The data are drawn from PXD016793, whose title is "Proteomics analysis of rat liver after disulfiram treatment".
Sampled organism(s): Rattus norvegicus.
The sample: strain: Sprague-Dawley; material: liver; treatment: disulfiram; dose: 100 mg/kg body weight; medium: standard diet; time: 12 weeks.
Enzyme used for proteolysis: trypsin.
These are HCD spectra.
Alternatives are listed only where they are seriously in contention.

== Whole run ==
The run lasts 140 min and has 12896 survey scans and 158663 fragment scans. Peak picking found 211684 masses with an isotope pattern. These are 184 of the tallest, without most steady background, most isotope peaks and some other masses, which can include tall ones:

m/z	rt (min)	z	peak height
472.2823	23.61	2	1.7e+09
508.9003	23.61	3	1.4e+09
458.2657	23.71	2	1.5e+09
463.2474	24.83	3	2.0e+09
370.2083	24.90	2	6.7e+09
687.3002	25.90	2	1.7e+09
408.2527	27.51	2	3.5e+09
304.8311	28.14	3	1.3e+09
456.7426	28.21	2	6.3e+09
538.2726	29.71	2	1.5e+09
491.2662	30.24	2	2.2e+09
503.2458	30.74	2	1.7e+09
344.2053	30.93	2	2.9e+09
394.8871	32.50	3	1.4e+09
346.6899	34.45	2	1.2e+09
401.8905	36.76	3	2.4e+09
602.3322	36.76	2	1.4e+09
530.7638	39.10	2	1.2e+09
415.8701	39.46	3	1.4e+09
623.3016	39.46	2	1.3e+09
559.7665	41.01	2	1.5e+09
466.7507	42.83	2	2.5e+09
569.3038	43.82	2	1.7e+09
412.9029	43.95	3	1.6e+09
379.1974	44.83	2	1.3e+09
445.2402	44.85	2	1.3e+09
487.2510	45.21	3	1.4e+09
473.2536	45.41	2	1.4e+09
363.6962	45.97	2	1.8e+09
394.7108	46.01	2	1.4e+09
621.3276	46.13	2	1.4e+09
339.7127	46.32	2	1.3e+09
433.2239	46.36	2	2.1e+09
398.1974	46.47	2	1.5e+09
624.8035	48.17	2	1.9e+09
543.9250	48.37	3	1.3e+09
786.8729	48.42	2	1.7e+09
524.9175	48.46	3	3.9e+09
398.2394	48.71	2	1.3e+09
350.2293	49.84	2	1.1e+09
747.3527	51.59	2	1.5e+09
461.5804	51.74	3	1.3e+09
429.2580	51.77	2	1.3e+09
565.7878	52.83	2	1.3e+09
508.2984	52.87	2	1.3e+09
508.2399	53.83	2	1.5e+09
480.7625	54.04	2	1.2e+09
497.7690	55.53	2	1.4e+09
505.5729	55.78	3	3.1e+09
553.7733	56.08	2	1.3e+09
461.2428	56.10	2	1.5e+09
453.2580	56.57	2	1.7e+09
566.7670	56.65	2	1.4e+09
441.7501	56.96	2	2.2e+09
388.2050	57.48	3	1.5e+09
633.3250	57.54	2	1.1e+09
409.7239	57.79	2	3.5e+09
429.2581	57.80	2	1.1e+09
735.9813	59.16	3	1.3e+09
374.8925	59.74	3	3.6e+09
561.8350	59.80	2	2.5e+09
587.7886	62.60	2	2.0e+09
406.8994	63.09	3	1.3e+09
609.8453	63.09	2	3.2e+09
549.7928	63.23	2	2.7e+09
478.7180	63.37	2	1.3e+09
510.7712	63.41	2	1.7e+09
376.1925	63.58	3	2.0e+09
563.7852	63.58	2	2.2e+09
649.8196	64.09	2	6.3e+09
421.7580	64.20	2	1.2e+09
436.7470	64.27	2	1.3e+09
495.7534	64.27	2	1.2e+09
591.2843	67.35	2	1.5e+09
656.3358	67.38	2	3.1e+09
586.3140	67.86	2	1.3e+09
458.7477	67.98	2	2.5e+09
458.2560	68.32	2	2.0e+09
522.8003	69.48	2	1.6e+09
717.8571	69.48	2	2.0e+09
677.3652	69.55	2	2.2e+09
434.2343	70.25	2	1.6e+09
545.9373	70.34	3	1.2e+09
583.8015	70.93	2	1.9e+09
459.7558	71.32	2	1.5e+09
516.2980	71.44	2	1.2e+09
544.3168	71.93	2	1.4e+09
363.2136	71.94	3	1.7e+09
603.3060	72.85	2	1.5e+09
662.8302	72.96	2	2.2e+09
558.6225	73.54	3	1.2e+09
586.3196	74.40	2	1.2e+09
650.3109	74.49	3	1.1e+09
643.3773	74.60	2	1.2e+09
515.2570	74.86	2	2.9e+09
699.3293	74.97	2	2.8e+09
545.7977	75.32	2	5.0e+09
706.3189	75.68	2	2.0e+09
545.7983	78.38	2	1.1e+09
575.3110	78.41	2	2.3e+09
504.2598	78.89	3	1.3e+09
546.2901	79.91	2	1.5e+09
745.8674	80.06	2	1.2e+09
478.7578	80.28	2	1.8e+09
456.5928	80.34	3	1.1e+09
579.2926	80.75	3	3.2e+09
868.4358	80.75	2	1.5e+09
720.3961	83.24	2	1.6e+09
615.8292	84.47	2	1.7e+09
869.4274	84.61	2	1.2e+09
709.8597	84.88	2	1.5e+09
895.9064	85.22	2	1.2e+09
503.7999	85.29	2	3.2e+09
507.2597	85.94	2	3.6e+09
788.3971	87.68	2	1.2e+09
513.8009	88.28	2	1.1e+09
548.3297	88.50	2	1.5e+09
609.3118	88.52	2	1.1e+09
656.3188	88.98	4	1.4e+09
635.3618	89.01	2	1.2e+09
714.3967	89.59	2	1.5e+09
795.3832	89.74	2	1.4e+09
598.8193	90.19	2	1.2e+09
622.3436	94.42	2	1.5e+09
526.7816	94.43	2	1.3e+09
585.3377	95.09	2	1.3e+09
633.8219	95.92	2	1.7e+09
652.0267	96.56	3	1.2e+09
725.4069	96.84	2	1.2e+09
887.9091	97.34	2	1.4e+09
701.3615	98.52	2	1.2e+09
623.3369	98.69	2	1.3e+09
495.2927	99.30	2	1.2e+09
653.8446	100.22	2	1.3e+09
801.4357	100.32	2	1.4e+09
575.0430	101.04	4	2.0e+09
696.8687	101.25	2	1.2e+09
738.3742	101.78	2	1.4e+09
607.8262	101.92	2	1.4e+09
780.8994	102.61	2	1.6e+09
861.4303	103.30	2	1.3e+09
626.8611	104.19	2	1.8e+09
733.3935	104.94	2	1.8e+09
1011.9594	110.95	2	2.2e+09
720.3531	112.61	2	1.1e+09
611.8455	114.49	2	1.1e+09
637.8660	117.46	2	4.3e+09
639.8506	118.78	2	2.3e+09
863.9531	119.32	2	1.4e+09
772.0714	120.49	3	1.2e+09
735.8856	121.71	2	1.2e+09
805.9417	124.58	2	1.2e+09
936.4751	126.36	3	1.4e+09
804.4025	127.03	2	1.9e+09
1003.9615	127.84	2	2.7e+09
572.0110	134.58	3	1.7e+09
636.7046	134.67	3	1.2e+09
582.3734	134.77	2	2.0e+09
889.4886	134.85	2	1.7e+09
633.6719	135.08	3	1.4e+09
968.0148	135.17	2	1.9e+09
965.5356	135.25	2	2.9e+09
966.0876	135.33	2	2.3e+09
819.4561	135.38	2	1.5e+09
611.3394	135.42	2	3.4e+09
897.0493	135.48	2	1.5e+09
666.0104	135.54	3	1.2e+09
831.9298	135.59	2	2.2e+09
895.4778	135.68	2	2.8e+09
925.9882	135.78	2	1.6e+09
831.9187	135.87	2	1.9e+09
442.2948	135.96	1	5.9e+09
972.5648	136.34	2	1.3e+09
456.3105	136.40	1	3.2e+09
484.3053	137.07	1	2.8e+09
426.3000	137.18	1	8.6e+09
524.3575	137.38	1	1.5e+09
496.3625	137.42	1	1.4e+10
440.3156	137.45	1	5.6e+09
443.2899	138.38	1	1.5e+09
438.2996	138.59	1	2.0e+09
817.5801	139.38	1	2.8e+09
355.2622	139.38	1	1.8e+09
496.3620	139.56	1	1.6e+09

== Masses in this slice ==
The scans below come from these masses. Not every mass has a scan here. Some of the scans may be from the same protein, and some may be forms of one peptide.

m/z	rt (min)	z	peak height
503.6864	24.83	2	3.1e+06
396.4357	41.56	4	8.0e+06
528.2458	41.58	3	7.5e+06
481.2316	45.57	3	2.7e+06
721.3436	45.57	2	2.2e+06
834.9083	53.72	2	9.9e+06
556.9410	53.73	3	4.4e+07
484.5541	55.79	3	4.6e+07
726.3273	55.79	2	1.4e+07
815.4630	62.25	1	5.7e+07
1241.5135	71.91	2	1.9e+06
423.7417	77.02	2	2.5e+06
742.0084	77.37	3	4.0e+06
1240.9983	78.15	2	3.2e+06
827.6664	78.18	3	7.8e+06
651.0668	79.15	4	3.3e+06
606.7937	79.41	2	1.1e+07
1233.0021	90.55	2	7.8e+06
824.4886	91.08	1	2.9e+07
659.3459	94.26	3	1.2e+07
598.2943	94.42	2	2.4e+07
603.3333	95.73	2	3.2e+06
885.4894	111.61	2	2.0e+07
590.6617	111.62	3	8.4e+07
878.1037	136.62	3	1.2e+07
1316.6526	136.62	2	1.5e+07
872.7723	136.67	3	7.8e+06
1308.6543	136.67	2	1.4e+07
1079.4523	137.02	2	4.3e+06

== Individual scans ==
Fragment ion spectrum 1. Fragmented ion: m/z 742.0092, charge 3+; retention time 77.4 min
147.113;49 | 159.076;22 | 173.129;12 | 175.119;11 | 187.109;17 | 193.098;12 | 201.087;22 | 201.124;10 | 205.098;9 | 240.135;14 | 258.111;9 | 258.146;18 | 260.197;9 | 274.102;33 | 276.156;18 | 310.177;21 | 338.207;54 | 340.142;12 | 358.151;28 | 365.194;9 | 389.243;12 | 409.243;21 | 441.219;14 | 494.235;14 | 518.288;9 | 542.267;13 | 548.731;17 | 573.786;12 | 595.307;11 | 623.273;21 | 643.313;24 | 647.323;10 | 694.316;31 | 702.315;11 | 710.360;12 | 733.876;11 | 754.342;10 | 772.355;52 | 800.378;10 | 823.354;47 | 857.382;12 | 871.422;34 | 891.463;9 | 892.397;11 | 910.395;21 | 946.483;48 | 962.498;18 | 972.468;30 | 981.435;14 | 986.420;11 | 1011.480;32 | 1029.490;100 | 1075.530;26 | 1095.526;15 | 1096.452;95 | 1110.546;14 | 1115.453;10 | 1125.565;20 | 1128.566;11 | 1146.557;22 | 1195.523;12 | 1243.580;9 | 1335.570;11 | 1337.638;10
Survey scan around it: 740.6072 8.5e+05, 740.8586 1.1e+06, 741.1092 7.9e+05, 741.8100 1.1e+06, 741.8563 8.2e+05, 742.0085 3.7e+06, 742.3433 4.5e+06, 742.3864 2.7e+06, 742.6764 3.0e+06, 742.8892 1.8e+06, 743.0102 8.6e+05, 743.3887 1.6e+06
Candidate sequences:
  GLGHEEAESADVGTVETTMYK	secure
Protein: Interferon gamma inducible protein, isoform CRA_a (Ifi47, A6HDU9)
What each peak is: 147.113 -> y1 | 310.177 -> y2 | 441.219 -> y3 | 542.267 -> y4 | 643.313 -> y5 | 772.355 -> y6 | 871.422 -> y7 | 972.468 -> y8 | 1029.490 -> y9 | 1128.566 -> y10 | 1243.580 -> y11 | 365.194 -> b4 | 494.235 -> b5 | 623.273 -> b6 | 694.316 -> b7 | 823.354 -> b8 | 910.395 -> b9 | 981.435 -> b10 | 1096.452 -> b11 | 548.731 -> b11++ | 1195.523 -> b12 | 892.397 -> b18++ | 754.342 -> y6-H2O | 1011.480 -> y9-H2O | 1110.546 -> y10-H2O | 857.382 -> y16-NH3++ | 1335.570 -> b14-H2O | 159.076 -> int. SA | 173.129 -> int. TV-CO | 201.087 -> int. EA | 201.124 -> int. TV | 240.135 -> int. VGT-H2O | 258.146 -> int. VGT | 274.102 -> int. SAD

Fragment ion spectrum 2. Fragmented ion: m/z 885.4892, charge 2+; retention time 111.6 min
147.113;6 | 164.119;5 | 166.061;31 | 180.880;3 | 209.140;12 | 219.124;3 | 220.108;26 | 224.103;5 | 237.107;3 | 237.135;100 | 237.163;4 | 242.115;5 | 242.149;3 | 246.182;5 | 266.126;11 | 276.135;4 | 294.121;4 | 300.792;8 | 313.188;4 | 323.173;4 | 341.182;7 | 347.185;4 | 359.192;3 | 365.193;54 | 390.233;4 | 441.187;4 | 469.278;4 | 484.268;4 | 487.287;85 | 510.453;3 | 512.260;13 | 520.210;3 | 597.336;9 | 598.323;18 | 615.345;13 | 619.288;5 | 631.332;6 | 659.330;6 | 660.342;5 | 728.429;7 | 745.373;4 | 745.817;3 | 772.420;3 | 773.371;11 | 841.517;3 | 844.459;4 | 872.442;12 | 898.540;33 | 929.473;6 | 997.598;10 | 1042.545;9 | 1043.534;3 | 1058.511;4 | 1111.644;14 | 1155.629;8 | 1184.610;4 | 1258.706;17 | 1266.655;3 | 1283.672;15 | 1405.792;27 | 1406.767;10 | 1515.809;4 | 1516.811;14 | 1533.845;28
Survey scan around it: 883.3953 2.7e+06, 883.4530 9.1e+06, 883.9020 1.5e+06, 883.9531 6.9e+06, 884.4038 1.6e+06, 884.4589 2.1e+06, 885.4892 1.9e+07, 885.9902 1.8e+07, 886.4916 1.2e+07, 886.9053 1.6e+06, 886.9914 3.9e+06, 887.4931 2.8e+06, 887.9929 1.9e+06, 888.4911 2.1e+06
Candidate sequences:
  VHQFFNVGLIQPGSVK	secure
Protein: Complement C3 (C3, P01026)
What each peak is: 147.113 -> y1 | 246.182 -> y2 | 390.233 -> y4 | 487.287 -> y5 | 615.345 -> y6 | 728.429 -> y7 | 841.517 -> y8 | 898.540 -> y9 | 997.598 -> y10 | 1111.644 -> y11 | 1258.706 -> y12 | 1405.792 -> y13 | 1533.845 -> y14 | 237.135 -> b2 | 365.193 -> b3 | 512.260 -> b4 | 659.330 -> b5 | 773.371 -> b6 | 872.442 -> b7 | 929.473 -> b8 | 1042.545 -> b9 | 1155.629 -> b10 | 1283.672 -> b11 | 469.278 -> y5-H2O | 597.336 -> y6-H2O | 598.323 -> y6-NH3 | 1515.809 -> y14-H2O | 1516.811 -> y14-NH3 | 219.124 -> b2-H2O | 347.185 -> b3-H2O | 1266.655 -> b11-NH3 | 209.140 -> a2 | 484.268 -> a4 | 631.332 -> a5 | 745.373 -> a6 | 224.103 -> int. PGS-H2O | 242.115 -> int. PGS | 242.149 -> int. IQ | 266.126 -> int. HQ | 276.135 -> int. QF | 341.182 -> int. PGSV

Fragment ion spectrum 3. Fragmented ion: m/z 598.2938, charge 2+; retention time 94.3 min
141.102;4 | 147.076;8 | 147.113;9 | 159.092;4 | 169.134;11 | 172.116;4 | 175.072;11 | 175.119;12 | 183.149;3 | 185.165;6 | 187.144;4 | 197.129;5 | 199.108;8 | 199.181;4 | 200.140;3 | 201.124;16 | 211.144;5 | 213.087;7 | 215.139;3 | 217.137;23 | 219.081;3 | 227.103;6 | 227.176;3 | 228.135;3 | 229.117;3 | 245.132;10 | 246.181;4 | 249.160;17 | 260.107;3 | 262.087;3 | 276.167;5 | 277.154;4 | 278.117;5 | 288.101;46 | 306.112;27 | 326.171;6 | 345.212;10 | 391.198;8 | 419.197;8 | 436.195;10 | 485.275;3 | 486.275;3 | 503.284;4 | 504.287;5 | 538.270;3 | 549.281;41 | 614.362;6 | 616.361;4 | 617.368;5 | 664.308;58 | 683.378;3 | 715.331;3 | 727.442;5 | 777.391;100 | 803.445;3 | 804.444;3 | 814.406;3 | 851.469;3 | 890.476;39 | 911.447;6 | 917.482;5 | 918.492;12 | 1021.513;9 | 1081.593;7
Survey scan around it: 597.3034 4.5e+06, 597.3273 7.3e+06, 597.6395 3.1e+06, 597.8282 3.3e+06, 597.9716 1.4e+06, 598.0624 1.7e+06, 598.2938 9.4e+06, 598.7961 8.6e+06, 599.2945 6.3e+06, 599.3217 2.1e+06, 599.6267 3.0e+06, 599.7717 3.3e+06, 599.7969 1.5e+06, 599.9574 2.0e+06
Candidate sequences:
  SSMILDIC[+57.0215]TR	secure
Protein: Complement C3 (C3, P01026)
What each peak is: 175.119 -> y1 | 276.167 -> y2 | 436.195 -> y3 | 549.281 -> y4 | 664.308 -> y5 | 777.391 -> y6 | 890.476 -> y7 | 1021.513 -> y8 | 175.072 -> b2 | 306.112 -> b3 | 419.197 -> b4 | 288.101 -> b3-H2O | 147.076 -> a2 | 278.117 -> a3 | 391.198 -> a4 | 199.181 -> int. IL-CO | 201.124 -> int. LD-CO | 217.137 -> int. MI-CO | 219.081 -> int. SM | 227.176 -> int. IL | 229.117 -> int. LD | 245.132 -> int. MI | 262.087 -> int. C[+57.0215]T

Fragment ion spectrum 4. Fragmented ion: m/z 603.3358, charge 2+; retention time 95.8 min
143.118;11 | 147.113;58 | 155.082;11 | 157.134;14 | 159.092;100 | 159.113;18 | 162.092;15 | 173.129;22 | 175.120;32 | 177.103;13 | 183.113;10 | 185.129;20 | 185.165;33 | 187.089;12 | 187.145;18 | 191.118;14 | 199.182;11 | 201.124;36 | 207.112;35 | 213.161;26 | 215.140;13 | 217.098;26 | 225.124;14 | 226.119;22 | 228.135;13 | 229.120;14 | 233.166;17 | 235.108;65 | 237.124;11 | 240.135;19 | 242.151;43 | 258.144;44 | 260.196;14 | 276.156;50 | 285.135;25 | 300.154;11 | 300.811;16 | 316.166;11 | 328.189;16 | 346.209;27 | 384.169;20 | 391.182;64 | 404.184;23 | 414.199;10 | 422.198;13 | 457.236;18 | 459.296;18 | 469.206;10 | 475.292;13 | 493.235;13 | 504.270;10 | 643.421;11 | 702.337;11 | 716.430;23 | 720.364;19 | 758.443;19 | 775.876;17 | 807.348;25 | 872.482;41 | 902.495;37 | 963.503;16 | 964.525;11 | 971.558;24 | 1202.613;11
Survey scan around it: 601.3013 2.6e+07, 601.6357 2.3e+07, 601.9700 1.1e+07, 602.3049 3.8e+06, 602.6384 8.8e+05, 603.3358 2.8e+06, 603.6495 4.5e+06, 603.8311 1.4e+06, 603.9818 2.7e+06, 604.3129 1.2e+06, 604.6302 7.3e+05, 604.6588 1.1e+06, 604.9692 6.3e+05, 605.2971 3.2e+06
Candidate sequences:
  FSVNDALLAQK	probable
Protein: Interferon gamma inducible protein, isoform CRA_a (Ifi47, A6HDU9)
What each peak is: 147.113 -> y1 | 346.209 -> y3 | 459.296 -> y4 | 643.421 -> y6 | 758.443 -> y7 | 872.482 -> y8 | 971.558 -> y9 | 235.108 -> b2 | 258.144 -> y2-NH3 | 217.098 -> b2-H2O | 316.166 -> b3-H2O | 207.112 -> a2 | 300.154 -> int. DAL | 414.199 -> int. NDAL
Probable second peptide in the scan: HFHALGGWGELQNTIK, 3+, precursor 603.31. Ions: 260.196 -> y2 | 285.135 -> b2 | 475.292 -> y4 | 493.235 -> b4 | 716.430 -> y6 | 720.364 -> b7 | 902.495 -> y8 | 1202.613 -> y11

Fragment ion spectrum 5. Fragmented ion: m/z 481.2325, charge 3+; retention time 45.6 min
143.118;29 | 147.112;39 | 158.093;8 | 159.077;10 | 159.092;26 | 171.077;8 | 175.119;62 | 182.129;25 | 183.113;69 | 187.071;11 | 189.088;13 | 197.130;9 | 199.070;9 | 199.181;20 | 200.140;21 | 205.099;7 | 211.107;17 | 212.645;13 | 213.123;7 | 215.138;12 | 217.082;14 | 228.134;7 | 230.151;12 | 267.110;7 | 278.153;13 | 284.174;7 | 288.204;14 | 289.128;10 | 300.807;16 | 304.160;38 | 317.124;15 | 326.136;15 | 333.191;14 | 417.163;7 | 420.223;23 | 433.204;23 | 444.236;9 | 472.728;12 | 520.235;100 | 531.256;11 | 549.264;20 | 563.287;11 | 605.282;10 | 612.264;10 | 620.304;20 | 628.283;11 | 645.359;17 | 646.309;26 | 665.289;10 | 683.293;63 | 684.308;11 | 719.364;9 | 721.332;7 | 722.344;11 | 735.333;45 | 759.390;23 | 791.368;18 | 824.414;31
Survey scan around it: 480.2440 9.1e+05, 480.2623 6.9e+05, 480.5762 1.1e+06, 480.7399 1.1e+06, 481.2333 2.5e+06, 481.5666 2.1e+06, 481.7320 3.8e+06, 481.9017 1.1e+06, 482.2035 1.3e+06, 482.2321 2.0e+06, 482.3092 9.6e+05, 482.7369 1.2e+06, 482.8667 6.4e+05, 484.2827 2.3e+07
Candidate sequences:
  TKVDSDLYSEER	secure
Protein: Interferon gamma inducible protein, isoform CRA_a (Ifi47, A6HDU9)
What each peak is: 175.119 -> y1 | 304.160 -> y2 | 433.204 -> y3 | 520.235 -> y4 | 683.293 -> y5 | 230.151 -> b2 | 646.309 -> b6 | 759.390 -> b7 | 158.093 -> y1-NH3 | 665.289 -> y5-H2O | 213.123 -> b2-NH3 | 628.283 -> b6-H2O | 417.163 -> int. VDSD
Probable second peptide in the scan: QVDAESWK, 2+, precursor 481.73. Ions: 147.112 -> y1 | 228.134 -> b2 | 333.191 -> y2 | 420.223 -> y3 | 549.264 -> y4 | 620.304 -> y5 | 735.333 -> y6

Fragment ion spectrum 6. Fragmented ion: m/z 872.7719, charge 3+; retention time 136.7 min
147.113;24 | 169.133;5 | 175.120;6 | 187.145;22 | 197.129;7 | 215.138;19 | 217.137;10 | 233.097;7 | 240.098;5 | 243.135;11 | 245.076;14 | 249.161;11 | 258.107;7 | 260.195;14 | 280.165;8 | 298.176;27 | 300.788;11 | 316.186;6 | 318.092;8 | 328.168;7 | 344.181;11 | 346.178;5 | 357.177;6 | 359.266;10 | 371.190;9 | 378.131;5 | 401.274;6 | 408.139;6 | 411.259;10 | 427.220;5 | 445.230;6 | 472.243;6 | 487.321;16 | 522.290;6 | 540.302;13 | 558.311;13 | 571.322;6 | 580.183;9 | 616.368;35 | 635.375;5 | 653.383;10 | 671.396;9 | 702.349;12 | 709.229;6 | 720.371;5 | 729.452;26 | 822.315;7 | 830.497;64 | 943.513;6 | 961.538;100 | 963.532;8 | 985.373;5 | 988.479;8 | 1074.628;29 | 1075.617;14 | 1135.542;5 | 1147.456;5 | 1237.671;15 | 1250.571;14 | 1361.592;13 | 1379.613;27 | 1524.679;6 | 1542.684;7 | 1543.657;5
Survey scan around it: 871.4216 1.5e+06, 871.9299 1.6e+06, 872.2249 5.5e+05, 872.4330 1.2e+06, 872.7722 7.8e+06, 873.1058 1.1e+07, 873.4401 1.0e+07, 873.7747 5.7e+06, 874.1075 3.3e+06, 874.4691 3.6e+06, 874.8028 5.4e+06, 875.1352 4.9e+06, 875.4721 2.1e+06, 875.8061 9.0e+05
Candidate sequences:
  LTTIELSDDFDEYIMTIEQVIK	secure
Protein: Complement C3 (C3, P01026)
What each peak is: 147.113 -> y1 | 260.195 -> y2 | 359.266 -> y3 | 487.321 -> y4 | 616.368 -> y5 | 729.452 -> y6 | 830.497 -> y7 | 961.538 -> y8 | 1074.628 -> y9 | 1237.671 -> y10 | 215.138 -> b2 | 316.186 -> b3 | 558.311 -> b5 | 671.396 -> b6 | 988.479 -> b9 | 1135.542 -> b10 | 1250.571 -> b11 | 1379.613 -> b12 | 1542.684 -> b13 | 943.513 -> y8-H2O | 197.129 -> b2-H2O | 298.176 -> b3-H2O | 411.259 -> b4-H2O | 540.302 -> b5-H2O | 653.383 -> b6-H2O | 1361.592 -> b12-H2O | 1524.679 -> b13-H2O | 187.145 -> a2 | 233.097 -> int. MT | 240.098 -> int. EQ-H2O | 243.135 -> int. IE | 245.076 -> int. DE | 258.107 -> int. EQ | 318.092 -> int. SDD | 328.168 -> int. IMT-H2O | 344.181 -> int. TIE | 346.178 -> int. IMT | 357.177 -> int. EQV | 371.190 -> int. IEQ | 378.131 -> int. DDF | 408.139 -> int. DEY | 445.230 -> int. TTIE | 472.243 -> int. TIEQ

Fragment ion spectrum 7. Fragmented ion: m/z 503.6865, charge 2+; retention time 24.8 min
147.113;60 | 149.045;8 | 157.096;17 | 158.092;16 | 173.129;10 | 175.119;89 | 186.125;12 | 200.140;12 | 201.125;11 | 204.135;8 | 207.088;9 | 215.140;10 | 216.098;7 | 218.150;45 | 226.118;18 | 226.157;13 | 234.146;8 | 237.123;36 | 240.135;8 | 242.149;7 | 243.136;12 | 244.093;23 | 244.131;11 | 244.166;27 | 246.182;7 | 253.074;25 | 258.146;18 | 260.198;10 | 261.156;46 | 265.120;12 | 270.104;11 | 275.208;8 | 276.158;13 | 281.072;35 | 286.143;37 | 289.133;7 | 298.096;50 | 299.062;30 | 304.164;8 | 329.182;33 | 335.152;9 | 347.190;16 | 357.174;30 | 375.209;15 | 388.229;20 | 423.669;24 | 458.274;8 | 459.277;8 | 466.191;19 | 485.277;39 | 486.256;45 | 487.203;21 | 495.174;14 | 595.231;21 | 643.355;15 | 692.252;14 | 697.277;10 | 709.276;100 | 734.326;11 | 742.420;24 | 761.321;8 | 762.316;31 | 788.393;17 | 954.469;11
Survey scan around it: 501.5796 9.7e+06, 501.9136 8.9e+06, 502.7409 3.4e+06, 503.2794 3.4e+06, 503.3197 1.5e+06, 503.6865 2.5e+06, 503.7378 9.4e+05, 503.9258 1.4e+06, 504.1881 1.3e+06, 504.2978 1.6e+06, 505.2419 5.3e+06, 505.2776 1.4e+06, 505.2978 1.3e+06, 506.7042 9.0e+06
Candidate sequences:
  C[+57.0215]HNEMC[+57.0215]R	secure
Protein: Complement C3 (C3, P01026)
What each peak is: 175.119 -> y1 | 335.152 -> y2 | 466.191 -> y3 | 595.231 -> y4 | 709.276 -> y5 | 423.669 -> y6++ | 298.096 -> b2 | 158.092 -> y1-NH3 | 692.252 -> y5-NH3 | 270.104 -> a2 | 495.174 -> prec-NH3++

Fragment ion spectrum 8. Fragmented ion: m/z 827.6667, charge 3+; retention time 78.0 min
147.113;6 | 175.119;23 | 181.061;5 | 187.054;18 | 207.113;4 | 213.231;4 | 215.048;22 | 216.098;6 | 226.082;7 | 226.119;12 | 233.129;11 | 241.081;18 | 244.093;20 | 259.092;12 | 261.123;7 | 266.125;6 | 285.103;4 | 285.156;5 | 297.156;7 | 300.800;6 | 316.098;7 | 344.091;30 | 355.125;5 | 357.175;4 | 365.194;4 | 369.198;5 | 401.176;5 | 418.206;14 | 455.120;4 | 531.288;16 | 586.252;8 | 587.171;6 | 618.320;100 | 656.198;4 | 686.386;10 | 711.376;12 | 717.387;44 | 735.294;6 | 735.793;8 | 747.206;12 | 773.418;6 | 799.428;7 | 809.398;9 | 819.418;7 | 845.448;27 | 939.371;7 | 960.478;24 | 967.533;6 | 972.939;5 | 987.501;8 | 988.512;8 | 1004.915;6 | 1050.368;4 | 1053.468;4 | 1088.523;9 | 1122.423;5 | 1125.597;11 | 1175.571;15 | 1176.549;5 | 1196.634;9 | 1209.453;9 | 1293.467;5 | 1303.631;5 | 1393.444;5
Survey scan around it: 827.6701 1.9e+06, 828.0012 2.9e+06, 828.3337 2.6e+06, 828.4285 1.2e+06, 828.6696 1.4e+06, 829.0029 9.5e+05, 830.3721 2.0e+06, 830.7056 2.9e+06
Candidate sequences:
  C[+39.9949]AEENC[+57.0215]FM[+15.9949]HQSQDQVSLNER	favoured
Protein: Complement C3 (C3, P01026), if the peptide is right
What each peak is: 175.119 -> y1 | 418.206 -> y3 | 531.288 -> y4 | 618.320 -> y5 | 717.387 -> y6 | 845.448 -> y7 | 960.478 -> y8 | 1088.523 -> y9 | 1175.571 -> y10 | 1303.631 -> y11 | 1004.915 -> y16++ | 215.048 -> b2 | 344.091 -> b3 | 587.171 -> b5 | 747.206 -> b6 | 1393.444 -> b11 | 401.176 -> y3-NH3 | 972.939 -> y16-CH4SO++ | 455.120 -> b4-H2O | 187.054 -> a2 | 316.098 -> a3 | 216.098 -> int. QS | 226.082 -> int. EN-H2O | 241.081 -> int. EE-H2O | 244.093 -> int. EN | 259.092 -> int. EE | 266.125 -> int. HQ | 285.103 -> int. M[+15.9949]H | 357.175 -> int. LNE

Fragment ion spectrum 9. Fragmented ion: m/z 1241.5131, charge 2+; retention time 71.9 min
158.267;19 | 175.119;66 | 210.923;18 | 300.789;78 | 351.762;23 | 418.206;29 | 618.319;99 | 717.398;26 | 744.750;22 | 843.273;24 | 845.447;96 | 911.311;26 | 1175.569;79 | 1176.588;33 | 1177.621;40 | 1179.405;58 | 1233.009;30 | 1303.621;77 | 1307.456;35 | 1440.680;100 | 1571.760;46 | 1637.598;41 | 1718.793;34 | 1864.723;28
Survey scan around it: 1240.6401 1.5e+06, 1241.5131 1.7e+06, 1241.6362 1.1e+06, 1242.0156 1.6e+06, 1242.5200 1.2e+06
Candidate sequences:
  C[+57.0215]AEENC[+57.0215]FMHQSQDQVSLNER	secure
Protein: Complement C3 (C3, P01026)
What each peak is: 175.119 -> y1 | 418.206 -> y3 | 618.319 -> y5 | 717.398 -> y6 | 845.447 -> y7 | 1175.569 -> y10 | 1303.621 -> y11 | 1440.680 -> y12 | 1718.793 -> y14 | 911.311 -> b7 | 1179.405 -> b9 | 1307.456 -> b10 | 1637.598 -> b13 | 1864.723 -> b15 | 1233.009 -> prec-NH3++

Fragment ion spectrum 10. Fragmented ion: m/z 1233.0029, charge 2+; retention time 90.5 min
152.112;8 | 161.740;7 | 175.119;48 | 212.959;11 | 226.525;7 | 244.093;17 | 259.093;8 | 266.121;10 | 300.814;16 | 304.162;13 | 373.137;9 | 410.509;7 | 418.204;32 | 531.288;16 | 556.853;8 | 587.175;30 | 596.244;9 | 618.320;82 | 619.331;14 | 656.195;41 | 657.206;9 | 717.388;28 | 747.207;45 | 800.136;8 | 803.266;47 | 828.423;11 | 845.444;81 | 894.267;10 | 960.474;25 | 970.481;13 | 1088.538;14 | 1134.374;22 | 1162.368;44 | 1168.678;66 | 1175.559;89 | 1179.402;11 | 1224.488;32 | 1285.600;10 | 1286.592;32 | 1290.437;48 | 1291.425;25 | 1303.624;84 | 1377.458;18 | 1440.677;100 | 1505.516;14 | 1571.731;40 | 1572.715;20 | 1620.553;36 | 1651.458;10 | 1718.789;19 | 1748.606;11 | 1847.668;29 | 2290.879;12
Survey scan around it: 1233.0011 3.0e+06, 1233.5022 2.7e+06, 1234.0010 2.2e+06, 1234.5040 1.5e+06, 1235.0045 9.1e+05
Relative to scan 9, this peptide measures about 17.02 Da lighter. The peaks in common include that scan's y3, y5, y6, y7, y10, y11, y12 and y14. Moved by the same mass: scan 9's b9 to 1162.368, b10 to 1290.437, b13 to 1620.553, b15 to 1847.668.
Candidate sequences:
  C[+57.0215]AEEN[-17.0265]C[+57.0215]FMHQSQDQVSLNER	favoured
Protein: Complement C3 (C3, P01026), if the peptide is right
What each peak is: 175.119 -> y1 | 304.162 -> y2 | 418.204 -> y3 | 531.288 -> y4 | 618.320 -> y5 | 717.388 -> y6 | 845.444 -> y7 | 960.474 -> y8 | 1088.538 -> y9 | 1175.559 -> y10 | 1303.624 -> y11 | 1440.677 -> y12 | 1571.731 -> y13 | 1718.789 -> y14 | 587.175 -> b5 | 747.207 -> b6 | 894.267 -> b7 | 1162.368 -> b9 | 1290.437 -> b10 | 1377.458 -> b11 | 1505.516 -> b12 | 1620.553 -> b13 | 1748.606 -> b14 | 1847.668 -> b15 | 2290.879 -> b19 | 828.423 -> y7-NH3 | 1285.600 -> y11-H2O | 1286.592 -> y11-NH3 | 1134.374 -> a9 | 1224.488 -> prec-NH3++ | 244.093 -> int. QD | 259.093 -> int. EE

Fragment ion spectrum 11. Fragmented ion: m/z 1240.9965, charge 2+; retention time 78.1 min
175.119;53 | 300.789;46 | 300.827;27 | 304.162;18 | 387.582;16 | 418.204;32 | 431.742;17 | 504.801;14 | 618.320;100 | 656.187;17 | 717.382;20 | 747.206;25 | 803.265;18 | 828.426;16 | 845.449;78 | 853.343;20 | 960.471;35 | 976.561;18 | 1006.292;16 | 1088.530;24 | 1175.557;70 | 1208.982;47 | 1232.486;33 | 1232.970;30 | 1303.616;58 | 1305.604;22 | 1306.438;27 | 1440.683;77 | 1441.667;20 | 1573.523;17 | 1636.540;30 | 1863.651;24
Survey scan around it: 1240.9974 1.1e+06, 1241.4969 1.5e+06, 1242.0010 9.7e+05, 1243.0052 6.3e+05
Against scan 9, this peptide measures about 1.03 Da lighter. Shared peaks include that scan's y1, y3, y5, y6, y7, y10, y11 and y12. Shifted by that mass: scan 9's b10 to 1306.438, b13 to 1636.540, b15 to 1863.651.
Candidate sequences:
  C[+57.0215]AEEN[-17.0265]C[+57.0215]FM[+15.9949]HQSQDQVSLNER	favoured
Protein: Complement C3 (C3, P01026), if the peptide is right
What each peak is: 175.119 -> y1 | 304.162 -> y2 | 418.204 -> y3 | 618.320 -> y5 | 717.382 -> y6 | 845.449 -> y7 | 960.471 -> y8 | 1088.530 -> y9 | 1175.557 -> y10 | 1303.616 -> y11 | 1440.683 -> y12 | 747.206 -> b6 | 1306.438 -> b10 | 1636.540 -> b13 | 1863.651 -> b15 | 828.426 -> y7-NH3 | 1232.486 -> prec-NH3++

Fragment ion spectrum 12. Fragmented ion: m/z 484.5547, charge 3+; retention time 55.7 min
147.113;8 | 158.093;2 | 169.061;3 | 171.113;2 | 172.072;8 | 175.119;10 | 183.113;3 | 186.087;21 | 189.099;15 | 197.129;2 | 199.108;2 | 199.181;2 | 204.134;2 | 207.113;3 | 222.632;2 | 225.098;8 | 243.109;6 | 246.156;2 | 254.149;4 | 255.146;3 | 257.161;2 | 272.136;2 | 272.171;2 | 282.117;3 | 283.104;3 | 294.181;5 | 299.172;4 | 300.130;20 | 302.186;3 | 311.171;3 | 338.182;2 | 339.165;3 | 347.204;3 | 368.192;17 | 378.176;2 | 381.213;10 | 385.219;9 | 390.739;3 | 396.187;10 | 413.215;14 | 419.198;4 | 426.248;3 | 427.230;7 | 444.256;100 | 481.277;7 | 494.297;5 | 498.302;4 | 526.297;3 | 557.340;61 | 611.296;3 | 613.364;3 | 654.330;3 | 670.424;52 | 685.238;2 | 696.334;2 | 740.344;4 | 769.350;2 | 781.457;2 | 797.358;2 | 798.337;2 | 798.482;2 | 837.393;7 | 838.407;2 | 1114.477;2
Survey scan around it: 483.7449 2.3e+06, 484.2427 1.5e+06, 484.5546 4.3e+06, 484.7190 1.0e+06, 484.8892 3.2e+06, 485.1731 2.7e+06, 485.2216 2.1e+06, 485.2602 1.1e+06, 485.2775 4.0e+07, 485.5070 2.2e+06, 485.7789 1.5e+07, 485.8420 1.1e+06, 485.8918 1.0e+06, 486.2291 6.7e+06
Candidate sequences:
  ISHSEEDC[+57.0215]LSFK	probable
Protein: Complement C3 (C3, P01026)
What each peak is: 147.113 -> y1 | 294.181 -> y2 | 381.213 -> y3 | 494.297 -> y4 | 654.330 -> y5 | 769.350 -> y6 | 1114.477 -> y9 | 338.182 -> b3 | 798.337 -> b7 | 183.113 -> b2-H2O

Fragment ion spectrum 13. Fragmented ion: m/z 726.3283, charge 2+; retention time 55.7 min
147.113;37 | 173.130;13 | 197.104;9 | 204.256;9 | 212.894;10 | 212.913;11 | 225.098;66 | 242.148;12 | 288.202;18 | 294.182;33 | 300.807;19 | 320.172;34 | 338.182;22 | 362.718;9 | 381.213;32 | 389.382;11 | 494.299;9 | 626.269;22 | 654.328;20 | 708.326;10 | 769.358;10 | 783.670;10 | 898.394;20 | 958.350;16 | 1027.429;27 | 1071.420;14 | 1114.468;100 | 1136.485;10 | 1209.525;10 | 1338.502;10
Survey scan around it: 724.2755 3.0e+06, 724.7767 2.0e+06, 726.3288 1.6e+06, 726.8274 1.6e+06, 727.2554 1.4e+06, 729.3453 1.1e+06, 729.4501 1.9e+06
The same neutral mass as scan 12, in a different charge state and at about the same time. Recurring here: scan 12's b3, y1, y2, y3, y4, y5, y6 and y9.
Candidate sequences:
  ISHSEEDC[+57.0215]LSFK	secure
Protein: Complement C3 (C3, P01026)
What each peak is: 147.113 -> y1 | 294.182 -> y2 | 381.213 -> y3 | 494.299 -> y4 | 654.328 -> y5 | 769.358 -> y6 | 898.394 -> y7 | 1027.429 -> y8 | 1114.468 -> y9 | 626.269 -> y10++ | 338.182 -> b3 | 958.350 -> b8 | 320.172 -> b3-H2O | 173.130 -> a2 | 197.104 -> int. SH-CO | 225.098 -> int. SH

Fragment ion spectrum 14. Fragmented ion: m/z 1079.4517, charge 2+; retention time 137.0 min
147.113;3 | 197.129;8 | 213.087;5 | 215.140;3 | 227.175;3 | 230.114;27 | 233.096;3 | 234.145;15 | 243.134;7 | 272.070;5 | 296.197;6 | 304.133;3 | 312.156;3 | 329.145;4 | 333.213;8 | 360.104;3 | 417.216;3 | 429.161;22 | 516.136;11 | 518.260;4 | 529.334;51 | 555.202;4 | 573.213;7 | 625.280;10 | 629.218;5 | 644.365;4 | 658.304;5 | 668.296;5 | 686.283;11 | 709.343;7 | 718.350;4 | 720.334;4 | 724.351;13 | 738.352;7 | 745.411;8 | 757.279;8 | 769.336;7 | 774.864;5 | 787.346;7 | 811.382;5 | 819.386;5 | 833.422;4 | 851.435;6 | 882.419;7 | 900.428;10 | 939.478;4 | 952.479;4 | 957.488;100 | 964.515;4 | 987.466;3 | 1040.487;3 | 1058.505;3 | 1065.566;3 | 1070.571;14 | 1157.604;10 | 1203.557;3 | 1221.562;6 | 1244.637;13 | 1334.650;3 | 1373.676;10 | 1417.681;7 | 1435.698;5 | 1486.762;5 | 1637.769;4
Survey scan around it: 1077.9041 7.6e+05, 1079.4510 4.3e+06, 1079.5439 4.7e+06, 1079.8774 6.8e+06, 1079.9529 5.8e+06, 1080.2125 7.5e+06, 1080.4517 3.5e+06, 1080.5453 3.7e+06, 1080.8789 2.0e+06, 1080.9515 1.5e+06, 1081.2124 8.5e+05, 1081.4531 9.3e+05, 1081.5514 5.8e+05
Candidate sequences:
  [-17.0265]-QC[+57.0215]EDLGAFTETMVVFGC[+57.0215]PN	probable
Protein: Complement C3 (C3, P01026)
What each peak is: 230.114 -> y2 | 272.070 -> b2 | 516.136 -> b4 | 629.218 -> b5 | 757.279 -> b7 | 213.087 -> y2-NH3
Probable second peptide in the scan: GGVDDEITLSAYITMALLESSLPDTDPVVSK, 3+, precursor 1079.54. Ions: 147.113 -> y1 | 234.145 -> y2 | 329.145 -> b4 | 333.213 -> y3 | 529.334 -> y5 | 573.213 -> b6 | 745.411 -> y7 | 787.346 -> b8 | 900.428 -> b9 | 957.488 -> y9 | 987.466 -> b10 | 1070.571 -> y10 | 1157.604 -> y11 | 1221.562 -> b12 | 1244.637 -> y12 | 1334.650 -> b13 | 1373.676 -> y13 | 1435.698 -> b14 | 1486.762 -> y14 | 1637.769 -> b16

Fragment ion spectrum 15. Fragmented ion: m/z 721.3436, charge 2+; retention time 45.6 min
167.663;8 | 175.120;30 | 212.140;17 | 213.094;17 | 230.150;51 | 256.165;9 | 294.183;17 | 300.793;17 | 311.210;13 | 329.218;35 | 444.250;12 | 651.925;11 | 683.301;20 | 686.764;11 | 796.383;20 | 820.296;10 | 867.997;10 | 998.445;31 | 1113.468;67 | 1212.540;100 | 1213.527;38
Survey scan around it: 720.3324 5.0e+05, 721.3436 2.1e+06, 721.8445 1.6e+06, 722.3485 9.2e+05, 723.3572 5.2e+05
Same neutral mass as scan 5, in a different charge state and at about the same time. The peaks in common include that scan's b2, y1 and y5.
Candidate sequences:
  TKVDSDLYSEER	secure
Protein: Interferon gamma inducible protein, isoform CRA_a (Ifi47, A6HDU9)
What each peak is: 175.120 -> y1 | 683.301 -> y5 | 796.383 -> y6 | 998.445 -> y8 | 1113.468 -> y9 | 1212.540 -> y10 | 230.150 -> b2 | 329.218 -> b3 | 444.250 -> b4 | 212.140 -> b2-H2O | 311.210 -> b3-H2O

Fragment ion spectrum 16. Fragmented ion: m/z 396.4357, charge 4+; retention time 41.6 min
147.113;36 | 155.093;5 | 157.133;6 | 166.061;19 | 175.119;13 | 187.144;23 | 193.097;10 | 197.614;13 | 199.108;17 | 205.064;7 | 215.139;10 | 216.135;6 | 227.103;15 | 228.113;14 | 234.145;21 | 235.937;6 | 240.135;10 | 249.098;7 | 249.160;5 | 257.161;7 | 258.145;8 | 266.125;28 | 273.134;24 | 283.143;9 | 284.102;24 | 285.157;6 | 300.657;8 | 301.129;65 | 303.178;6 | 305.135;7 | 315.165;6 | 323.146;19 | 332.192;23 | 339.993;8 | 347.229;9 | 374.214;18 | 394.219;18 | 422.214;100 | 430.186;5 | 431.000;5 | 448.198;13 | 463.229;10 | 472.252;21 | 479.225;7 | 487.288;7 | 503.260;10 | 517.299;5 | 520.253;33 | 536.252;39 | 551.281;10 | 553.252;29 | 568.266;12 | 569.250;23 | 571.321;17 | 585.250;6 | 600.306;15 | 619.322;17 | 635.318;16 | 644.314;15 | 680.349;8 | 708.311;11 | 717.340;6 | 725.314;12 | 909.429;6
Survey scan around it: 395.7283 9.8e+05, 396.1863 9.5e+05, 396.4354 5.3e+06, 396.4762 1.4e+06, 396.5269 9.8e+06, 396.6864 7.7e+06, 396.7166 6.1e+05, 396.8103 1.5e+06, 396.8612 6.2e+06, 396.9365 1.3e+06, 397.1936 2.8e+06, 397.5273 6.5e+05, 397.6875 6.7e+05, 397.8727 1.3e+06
Candidate sequences:
  FYHPEKDDGM[+15.9949]LSK	probable
  FYHPDKEDGM[+15.9949]LSK	outside chance
More than one peptide fits the precursor and some of the fragments.
Protein: Complement C3 (C3, P01026)
What each peak is for the leading candidate: 147.113 -> y1 | 234.145 -> y2 | 347.229 -> y3 | 551.281 -> y5 | 909.429 -> y8 | 568.266 -> y10++ | 479.225 -> y12+++ | 448.198 -> b3 | 273.134 -> b4++ | 216.135 -> y2-H2O | 487.288 -> y5-CH4SO | 717.340 -> y7-CH4SO | 430.186 -> b3-H2O | 283.143 -> a2

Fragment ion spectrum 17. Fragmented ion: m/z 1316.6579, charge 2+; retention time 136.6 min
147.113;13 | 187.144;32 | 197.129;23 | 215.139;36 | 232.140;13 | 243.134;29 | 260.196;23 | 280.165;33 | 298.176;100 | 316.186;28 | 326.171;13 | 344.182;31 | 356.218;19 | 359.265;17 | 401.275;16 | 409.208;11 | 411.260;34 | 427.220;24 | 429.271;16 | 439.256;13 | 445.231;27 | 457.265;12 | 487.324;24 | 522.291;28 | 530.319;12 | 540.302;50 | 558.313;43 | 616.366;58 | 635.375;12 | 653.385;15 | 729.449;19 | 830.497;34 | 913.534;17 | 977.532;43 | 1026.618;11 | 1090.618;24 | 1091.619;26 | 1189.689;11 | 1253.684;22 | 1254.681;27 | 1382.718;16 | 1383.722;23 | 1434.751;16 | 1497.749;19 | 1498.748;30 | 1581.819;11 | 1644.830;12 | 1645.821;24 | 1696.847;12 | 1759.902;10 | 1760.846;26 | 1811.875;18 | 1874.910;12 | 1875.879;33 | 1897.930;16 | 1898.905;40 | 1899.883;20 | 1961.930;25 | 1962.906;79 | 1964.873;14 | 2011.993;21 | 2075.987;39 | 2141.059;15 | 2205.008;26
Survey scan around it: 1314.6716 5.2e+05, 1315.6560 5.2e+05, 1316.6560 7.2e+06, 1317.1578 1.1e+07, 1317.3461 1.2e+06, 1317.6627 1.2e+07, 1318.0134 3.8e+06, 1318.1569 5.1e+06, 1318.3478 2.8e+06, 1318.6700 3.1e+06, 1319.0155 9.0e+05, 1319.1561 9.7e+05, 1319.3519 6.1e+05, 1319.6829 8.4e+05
Relative to scan 6, the neutral mass is about 16.01 Da heavier. Shared peaks include scan 6's b5, y1, y2, y3, y4, y5, y6 and y7. Moved by the same mass: scan 6's y8 to 977.532, y9 to 1090.618, y10 to 1253.684.
Candidate sequences:
  LTTIELSDDFDEYIM[+15.9949]TIEQVIK	secure
Protein: Complement C3 (C3, P01026)
What each peak is: 147.113 -> y1 | 260.196 -> y2 | 359.265 -> y3 | 487.324 -> y4 | 616.366 -> y5 | 729.449 -> y6 | 830.497 -> y7 | 977.532 -> y8 | 1090.618 -> y9 | 1253.684 -> y10 | 1382.718 -> y11 | 1497.749 -> y12 | 1644.830 -> y13 | 215.139 -> b2 | 316.186 -> b3 | 429.271 -> b4 | 558.313 -> b5 | 913.534 -> y8-CH4SO | 1026.618 -> y9-CH4SO | 1189.689 -> y10-CH4SO | 197.129 -> b2-H2O | 298.176 -> b3-H2O | 411.260 -> b4-H2O | 540.302 -> b5-H2O | 653.385 -> b6-H2O | 187.144 -> a2 | 401.275 -> a4 | 530.319 -> a5 | 243.134 -> int. IE | 326.171 -> int. TIE-H2O | 344.182 -> int. TIE | 356.218 -> int. IEL | 445.231 -> int. TTIE | 457.265 -> int. TIEL | 1091.619 -> y9 13C | 1254.681 -> y10 13C | 1383.722 -> y11 13C | 1498.748 -> y12 13C

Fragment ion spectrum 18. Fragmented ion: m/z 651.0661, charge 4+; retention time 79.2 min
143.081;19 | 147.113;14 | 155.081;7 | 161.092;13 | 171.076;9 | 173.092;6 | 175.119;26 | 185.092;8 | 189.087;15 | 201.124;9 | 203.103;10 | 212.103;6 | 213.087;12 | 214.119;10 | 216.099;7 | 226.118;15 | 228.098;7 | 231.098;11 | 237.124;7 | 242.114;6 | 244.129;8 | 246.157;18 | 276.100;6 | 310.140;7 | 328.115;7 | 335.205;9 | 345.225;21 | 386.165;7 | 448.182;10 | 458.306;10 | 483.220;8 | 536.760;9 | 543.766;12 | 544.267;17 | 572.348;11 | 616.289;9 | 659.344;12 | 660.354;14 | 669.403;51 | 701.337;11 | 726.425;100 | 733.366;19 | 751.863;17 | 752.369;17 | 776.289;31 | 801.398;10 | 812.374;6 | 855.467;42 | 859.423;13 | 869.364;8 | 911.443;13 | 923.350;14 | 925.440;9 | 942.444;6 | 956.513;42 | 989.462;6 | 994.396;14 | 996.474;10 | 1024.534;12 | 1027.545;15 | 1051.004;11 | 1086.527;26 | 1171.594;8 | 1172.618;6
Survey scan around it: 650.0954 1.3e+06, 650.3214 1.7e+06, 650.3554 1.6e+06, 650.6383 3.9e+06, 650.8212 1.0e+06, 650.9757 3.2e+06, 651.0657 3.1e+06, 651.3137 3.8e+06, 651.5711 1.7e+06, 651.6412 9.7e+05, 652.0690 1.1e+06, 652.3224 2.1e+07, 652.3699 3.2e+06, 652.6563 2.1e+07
Candidate sequences:
  STGGTPPDSSLVTYELHSRPEQDK	probable
Protein: Dynactin subunit 2 (Dctn2, Q6AYH5)
What each peak is: 147.113 -> y1 | 616.289 -> y5 | 859.423 -> y7 | 996.474 -> y8 | 701.337 -> y11++ | 751.863 -> y12++ | 801.398 -> y13++ | 1051.004 -> y18++ | 733.366 -> y19+++ | 189.087 -> b2 | 244.129 -> y2-H2O | 171.076 -> b2-H2O | 228.098 -> b3-H2O | 386.165 -> b5-H2O | 483.220 -> b6-H2O | 869.364 -> b10-H2O | 161.092 -> a2 | 216.099 -> int. TGG | 310.140 -> int. PPD | 752.369 -> y12++ 13C

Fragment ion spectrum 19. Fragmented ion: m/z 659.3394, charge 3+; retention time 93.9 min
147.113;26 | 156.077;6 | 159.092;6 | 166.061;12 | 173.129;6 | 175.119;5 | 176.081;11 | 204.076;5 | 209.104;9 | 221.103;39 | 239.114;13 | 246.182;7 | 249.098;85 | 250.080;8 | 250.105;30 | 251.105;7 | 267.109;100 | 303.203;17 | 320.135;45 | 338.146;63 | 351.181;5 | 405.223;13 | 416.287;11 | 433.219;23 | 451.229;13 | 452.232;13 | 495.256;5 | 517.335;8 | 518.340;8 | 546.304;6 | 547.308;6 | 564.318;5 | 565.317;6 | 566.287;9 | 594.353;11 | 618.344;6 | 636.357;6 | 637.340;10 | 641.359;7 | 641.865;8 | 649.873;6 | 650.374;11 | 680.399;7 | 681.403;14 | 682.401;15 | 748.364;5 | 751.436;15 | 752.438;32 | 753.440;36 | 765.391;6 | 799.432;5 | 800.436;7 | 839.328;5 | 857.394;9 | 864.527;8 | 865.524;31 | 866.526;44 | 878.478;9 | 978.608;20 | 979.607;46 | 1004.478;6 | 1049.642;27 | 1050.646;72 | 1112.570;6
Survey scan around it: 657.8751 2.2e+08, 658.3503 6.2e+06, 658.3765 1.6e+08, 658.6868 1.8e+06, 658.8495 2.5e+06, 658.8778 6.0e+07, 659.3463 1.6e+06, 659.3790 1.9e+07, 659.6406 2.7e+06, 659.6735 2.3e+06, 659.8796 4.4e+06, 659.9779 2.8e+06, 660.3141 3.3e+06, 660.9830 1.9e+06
Candidate sequences:
  IHPM[+15.9949]AYQLQLQAASNFK	probable
Protein: Casein kinase II subunit beta (Csnk2b, P67874)
What each peak is: 147.113 -> y1 | 495.256 -> y4 | 566.287 -> y5 | 637.340 -> y6 | 765.391 -> y7 | 878.478 -> y8 | 857.394 -> b7 | 748.364 -> y7-NH3 | 239.114 -> b4-H2O++
Probable second peptide in the scan: EHALLAYTLGVK, 2+, precursor 657.87. Ions: 246.182 -> y2 | 267.109 -> b2 | 303.203 -> y3 | 338.146 -> b3 | 416.287 -> y4 | 451.229 -> b4 | 517.335 -> y5 | 564.318 -> b5 | 680.399 -> y6 | 751.436 -> y7

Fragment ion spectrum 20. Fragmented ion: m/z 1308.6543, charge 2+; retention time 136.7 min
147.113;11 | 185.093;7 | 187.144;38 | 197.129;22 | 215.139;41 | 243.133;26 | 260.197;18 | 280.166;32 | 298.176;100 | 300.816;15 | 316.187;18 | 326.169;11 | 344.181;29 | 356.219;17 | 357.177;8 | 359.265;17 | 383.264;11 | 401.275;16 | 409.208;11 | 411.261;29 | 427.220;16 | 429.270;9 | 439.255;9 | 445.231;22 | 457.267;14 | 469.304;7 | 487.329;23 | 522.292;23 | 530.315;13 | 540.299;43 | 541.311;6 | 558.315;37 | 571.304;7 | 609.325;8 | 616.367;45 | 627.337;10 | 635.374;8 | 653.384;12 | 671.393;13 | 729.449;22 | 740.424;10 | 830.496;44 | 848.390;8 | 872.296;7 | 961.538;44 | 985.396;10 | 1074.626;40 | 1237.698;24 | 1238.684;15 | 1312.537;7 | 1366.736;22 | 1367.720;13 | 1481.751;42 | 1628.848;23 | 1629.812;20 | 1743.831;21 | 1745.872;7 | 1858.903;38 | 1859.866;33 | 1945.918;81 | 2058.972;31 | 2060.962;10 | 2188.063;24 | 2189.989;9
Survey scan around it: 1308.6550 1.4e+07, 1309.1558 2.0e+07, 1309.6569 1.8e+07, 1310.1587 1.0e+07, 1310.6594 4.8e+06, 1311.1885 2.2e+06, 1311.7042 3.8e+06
Same neutral mass as scan 6, in a different charge state and at about the same time. Recurring here: scan 6's y3, y4, y5, y6, y7, y8, y9 and y10.
Candidate sequences:
  LTTIELSDDFDEYIMTIEQVIK	secure
Protein: Complement C3 (C3, P01026)
What each peak is: 147.113 -> y1 | 260.197 -> y2 | 359.265 -> y3 | 487.329 -> y4 | 616.367 -> y5 | 729.449 -> y6 | 830.496 -> y7 | 961.538 -> y8 | 1074.626 -> y9 | 1237.698 -> y10 | 1366.736 -> y11 | 1481.751 -> y12 | 1628.848 -> y13 | 1743.831 -> y14 | 1858.903 -> y15 | 1945.918 -> y16 | 2058.972 -> y17 | 2188.063 -> y18 | 215.139 -> b2 | 316.187 -> b3 | 429.270 -> b4 | 558.315 -> b5 | 671.393 -> b6 | 197.129 -> b2-H2O | 298.176 -> b3-H2O | 411.261 -> b4-H2O | 540.299 -> b5-H2O | 653.384 -> b6-H2O | 740.424 -> b7-H2O | 187.144 -> a2 | 401.275 -> a4 | 243.133 -> int. IE | 326.169 -> int. TIE-H2O | 344.181 -> int. TIE | 356.219 -> int. IEL | 357.177 -> int. EQV | 445.231 -> int. TTIE | 457.267 -> int. TIEL

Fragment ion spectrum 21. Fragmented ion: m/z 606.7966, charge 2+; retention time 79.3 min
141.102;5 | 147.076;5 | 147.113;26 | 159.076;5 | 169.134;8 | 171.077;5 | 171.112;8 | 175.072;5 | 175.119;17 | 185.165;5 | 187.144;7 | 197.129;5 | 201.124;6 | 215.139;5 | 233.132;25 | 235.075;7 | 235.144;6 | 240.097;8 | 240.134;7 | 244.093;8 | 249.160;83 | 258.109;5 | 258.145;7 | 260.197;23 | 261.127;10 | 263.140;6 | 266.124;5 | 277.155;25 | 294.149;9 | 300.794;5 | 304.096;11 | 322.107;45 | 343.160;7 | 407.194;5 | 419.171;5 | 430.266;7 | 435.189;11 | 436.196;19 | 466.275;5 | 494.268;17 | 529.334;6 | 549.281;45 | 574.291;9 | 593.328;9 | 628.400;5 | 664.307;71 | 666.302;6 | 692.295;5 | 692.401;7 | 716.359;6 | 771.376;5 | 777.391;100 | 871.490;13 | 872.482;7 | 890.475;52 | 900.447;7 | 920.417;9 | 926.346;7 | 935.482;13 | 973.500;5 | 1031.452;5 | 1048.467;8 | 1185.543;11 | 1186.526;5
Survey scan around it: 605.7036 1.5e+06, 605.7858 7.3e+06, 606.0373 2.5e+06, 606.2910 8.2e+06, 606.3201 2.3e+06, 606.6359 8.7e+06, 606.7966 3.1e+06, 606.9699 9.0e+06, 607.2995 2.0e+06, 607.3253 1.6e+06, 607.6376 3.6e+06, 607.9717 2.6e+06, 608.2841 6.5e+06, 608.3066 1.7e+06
Candidate sequences:
  SSM[+15.9949]ILDIC[+57.0215]TR with an M+1 precursor	secure
Protein: Complement C3 (C3, P01026)
What each peak is: 175.119 -> y1 | 436.196 -> y3 | 549.281 -> y4 | 664.307 -> y5 | 777.391 -> y6 | 890.475 -> y7 | 175.072 -> b2 | 322.107 -> b3 | 435.189 -> b4 | 419.171 -> y3-NH3 | 258.109 -> b3-CH4SO | 304.096 -> b3-H2O | 147.076 -> a2 | 407.194 -> a4 | 574.291 -> prec-CH4SO++ | 233.132 -> int. M[+15.9949]I-CO | 235.075 -> int. SM[+15.9949] | 261.127 -> int. M[+15.9949]I

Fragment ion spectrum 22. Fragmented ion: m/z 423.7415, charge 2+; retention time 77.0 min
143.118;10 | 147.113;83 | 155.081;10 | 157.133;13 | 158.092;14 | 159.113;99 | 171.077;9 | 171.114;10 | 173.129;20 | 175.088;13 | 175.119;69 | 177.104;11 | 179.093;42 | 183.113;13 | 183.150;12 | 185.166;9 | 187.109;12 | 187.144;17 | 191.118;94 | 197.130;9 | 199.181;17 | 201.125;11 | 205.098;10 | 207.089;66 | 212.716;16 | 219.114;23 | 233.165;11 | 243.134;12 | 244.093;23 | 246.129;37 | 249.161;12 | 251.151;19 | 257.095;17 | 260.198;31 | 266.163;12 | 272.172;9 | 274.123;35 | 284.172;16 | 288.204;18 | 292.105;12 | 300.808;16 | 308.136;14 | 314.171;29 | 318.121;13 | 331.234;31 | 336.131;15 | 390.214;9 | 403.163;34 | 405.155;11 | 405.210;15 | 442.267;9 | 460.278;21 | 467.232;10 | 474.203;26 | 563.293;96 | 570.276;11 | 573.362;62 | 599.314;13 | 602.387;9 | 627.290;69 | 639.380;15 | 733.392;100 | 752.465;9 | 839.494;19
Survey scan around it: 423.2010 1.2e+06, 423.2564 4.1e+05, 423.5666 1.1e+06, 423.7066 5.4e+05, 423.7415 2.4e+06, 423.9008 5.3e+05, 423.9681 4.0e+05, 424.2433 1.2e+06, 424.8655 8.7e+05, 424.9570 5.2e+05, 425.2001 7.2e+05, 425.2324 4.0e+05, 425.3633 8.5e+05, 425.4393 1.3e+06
Candidate sequences:
  IC[+57.0215]LEALK	secure
Protein: Interferon gamma inducible protein, isoform CRA_a (Ifi47, A6HDU9)
What each peak is: 147.113 -> y1 | 260.198 -> y2 | 331.234 -> y3 | 460.278 -> y4 | 573.362 -> y5 | 733.392 -> y6 | 274.123 -> b2 | 442.267 -> y4-H2O | 246.129 -> a2 | 314.171 -> int. LEA | 403.163 -> int. C[+57.0215]LE | 474.203 -> int. C[+57.0215]LEA

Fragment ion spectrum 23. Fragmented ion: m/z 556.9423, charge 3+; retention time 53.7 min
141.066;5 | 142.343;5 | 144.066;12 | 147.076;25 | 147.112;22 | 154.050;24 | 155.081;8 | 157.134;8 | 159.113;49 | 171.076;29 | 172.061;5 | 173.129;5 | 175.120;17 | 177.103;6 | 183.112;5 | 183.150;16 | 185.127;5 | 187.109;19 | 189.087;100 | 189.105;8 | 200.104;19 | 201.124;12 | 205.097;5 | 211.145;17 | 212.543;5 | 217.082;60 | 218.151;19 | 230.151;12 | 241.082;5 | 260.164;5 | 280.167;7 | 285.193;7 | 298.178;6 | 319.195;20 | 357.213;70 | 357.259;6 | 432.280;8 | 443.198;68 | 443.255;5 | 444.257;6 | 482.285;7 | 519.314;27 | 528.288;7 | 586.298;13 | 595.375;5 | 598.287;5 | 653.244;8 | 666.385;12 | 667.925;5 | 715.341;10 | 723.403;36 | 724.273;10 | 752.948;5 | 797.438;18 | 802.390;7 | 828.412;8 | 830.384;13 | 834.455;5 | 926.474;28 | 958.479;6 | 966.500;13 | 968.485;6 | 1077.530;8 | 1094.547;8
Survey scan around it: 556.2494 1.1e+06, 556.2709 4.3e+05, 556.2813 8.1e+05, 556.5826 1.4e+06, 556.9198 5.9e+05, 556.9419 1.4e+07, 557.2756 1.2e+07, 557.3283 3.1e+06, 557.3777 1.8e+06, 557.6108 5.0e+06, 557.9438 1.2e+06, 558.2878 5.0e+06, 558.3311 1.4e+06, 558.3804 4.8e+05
Candidate sequences:
  SEETKQNEGFSLTAK	secure
Protein: Complement C3 (C3, P01026)
What each peak is: 147.112 -> y1 | 218.151 -> y2 | 319.195 -> y3 | 432.280 -> y4 | 519.314 -> y5 | 260.164 -> y5++ | 666.385 -> y6 | 723.403 -> y7 | 966.500 -> y9 | 1094.547 -> y10 | 217.082 -> b2 | 201.124 -> y2-NH3 | 1077.530 -> y10-NH3 | 189.087 -> a2

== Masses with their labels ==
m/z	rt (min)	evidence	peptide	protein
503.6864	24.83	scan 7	C[+57.0215]HNEMC[+57.0215]R	C3
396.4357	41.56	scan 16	FYHPEKDDGM[+15.9949]LSK	C3
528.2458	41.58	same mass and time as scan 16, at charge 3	FYHPEKDDGM[+15.9949]LSK	C3
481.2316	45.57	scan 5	TKVDSDLYSEER	Ifi47
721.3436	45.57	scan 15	TKVDSDLYSEER	Ifi47
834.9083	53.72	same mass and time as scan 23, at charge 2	SEETKQNEGFSLTAK	C3
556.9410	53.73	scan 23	SEETKQNEGFSLTAK	C3
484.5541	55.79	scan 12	ISHSEEDC[+57.0215]LSFK	C3
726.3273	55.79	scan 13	ISHSEEDC[+57.0215]LSFK	C3
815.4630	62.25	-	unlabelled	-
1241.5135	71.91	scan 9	C[+57.0215]AEENC[+57.0215]FMHQSQDQVSLNER	C3
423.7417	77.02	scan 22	IC[+57.0215]LEALK	Ifi47
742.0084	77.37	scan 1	GLGHEEAESADVGTVETTMYK	Ifi47
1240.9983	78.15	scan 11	C[+57.0215]AEEN[-17.0265]C[+57.0215]FM[+15.9949]HQSQDQVSLNER (uncertain)	C3, if the peptide is right
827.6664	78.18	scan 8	C[+39.9949]AEENC[+57.0215]FM[+15.9949]HQSQDQVSLNER (uncertain)	C3, if the peptide is right
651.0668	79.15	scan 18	STGGTPPDSSLVTYELHSRPEQDK	Dctn2
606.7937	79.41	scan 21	SSM[+15.9949]ILDIC[+57.0215]TR with an M+1 precursor	C3
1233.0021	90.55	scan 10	C[+57.0215]AEEN[-17.0265]C[+57.0215]FMHQSQDQVSLNER (uncertain)	C3, if the peptide is right
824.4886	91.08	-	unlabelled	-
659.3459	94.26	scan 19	IHPM[+15.9949]AYQLQLQAASNFK	Csnk2b
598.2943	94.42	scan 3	SSMILDIC[+57.0215]TR	C3
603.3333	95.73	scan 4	FSVNDALLAQK	Ifi47
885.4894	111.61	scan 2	VHQFFNVGLIQPGSVK	C3
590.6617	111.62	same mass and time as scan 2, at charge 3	VHQFFNVGLIQPGSVK	C3
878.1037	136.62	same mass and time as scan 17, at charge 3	LTTIELSDDFDEYIM[+15.9949]TIEQVIK	C3
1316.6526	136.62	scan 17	LTTIELSDDFDEYIM[+15.9949]TIEQVIK	C3
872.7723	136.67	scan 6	LTTIELSDDFDEYIMTIEQVIK	C3
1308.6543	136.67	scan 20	LTTIELSDDFDEYIMTIEQVIK	C3
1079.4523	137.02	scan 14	[-17.0265]-QC[+57.0215]EDLGAFTETMVVFGC[+57.0215]PN	C3

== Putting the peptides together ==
- Scans 1, 4, 5, 15 and 22: 4 peptides of Interferon gamma inducible protein, isoform CRA_a (Ifi47, A6HDU9). These scans cover residues 108-128, 177-187, 200-211 and 299-305 of its 432 residues.
- Scans 2, 3, 6, 7, 9, 12, 13, 14, 16, 17, 20, 21 and 23: 9 peptides of Complement C3 (C3, P01026). These scans cover residues 1321-1335, 1382-1391, 1451-1478, 1492-1504, 1506-1532, 1549-1570 and 1645-1663 of its 1663 residues. Scans 8, 10 and 11 may belong here too.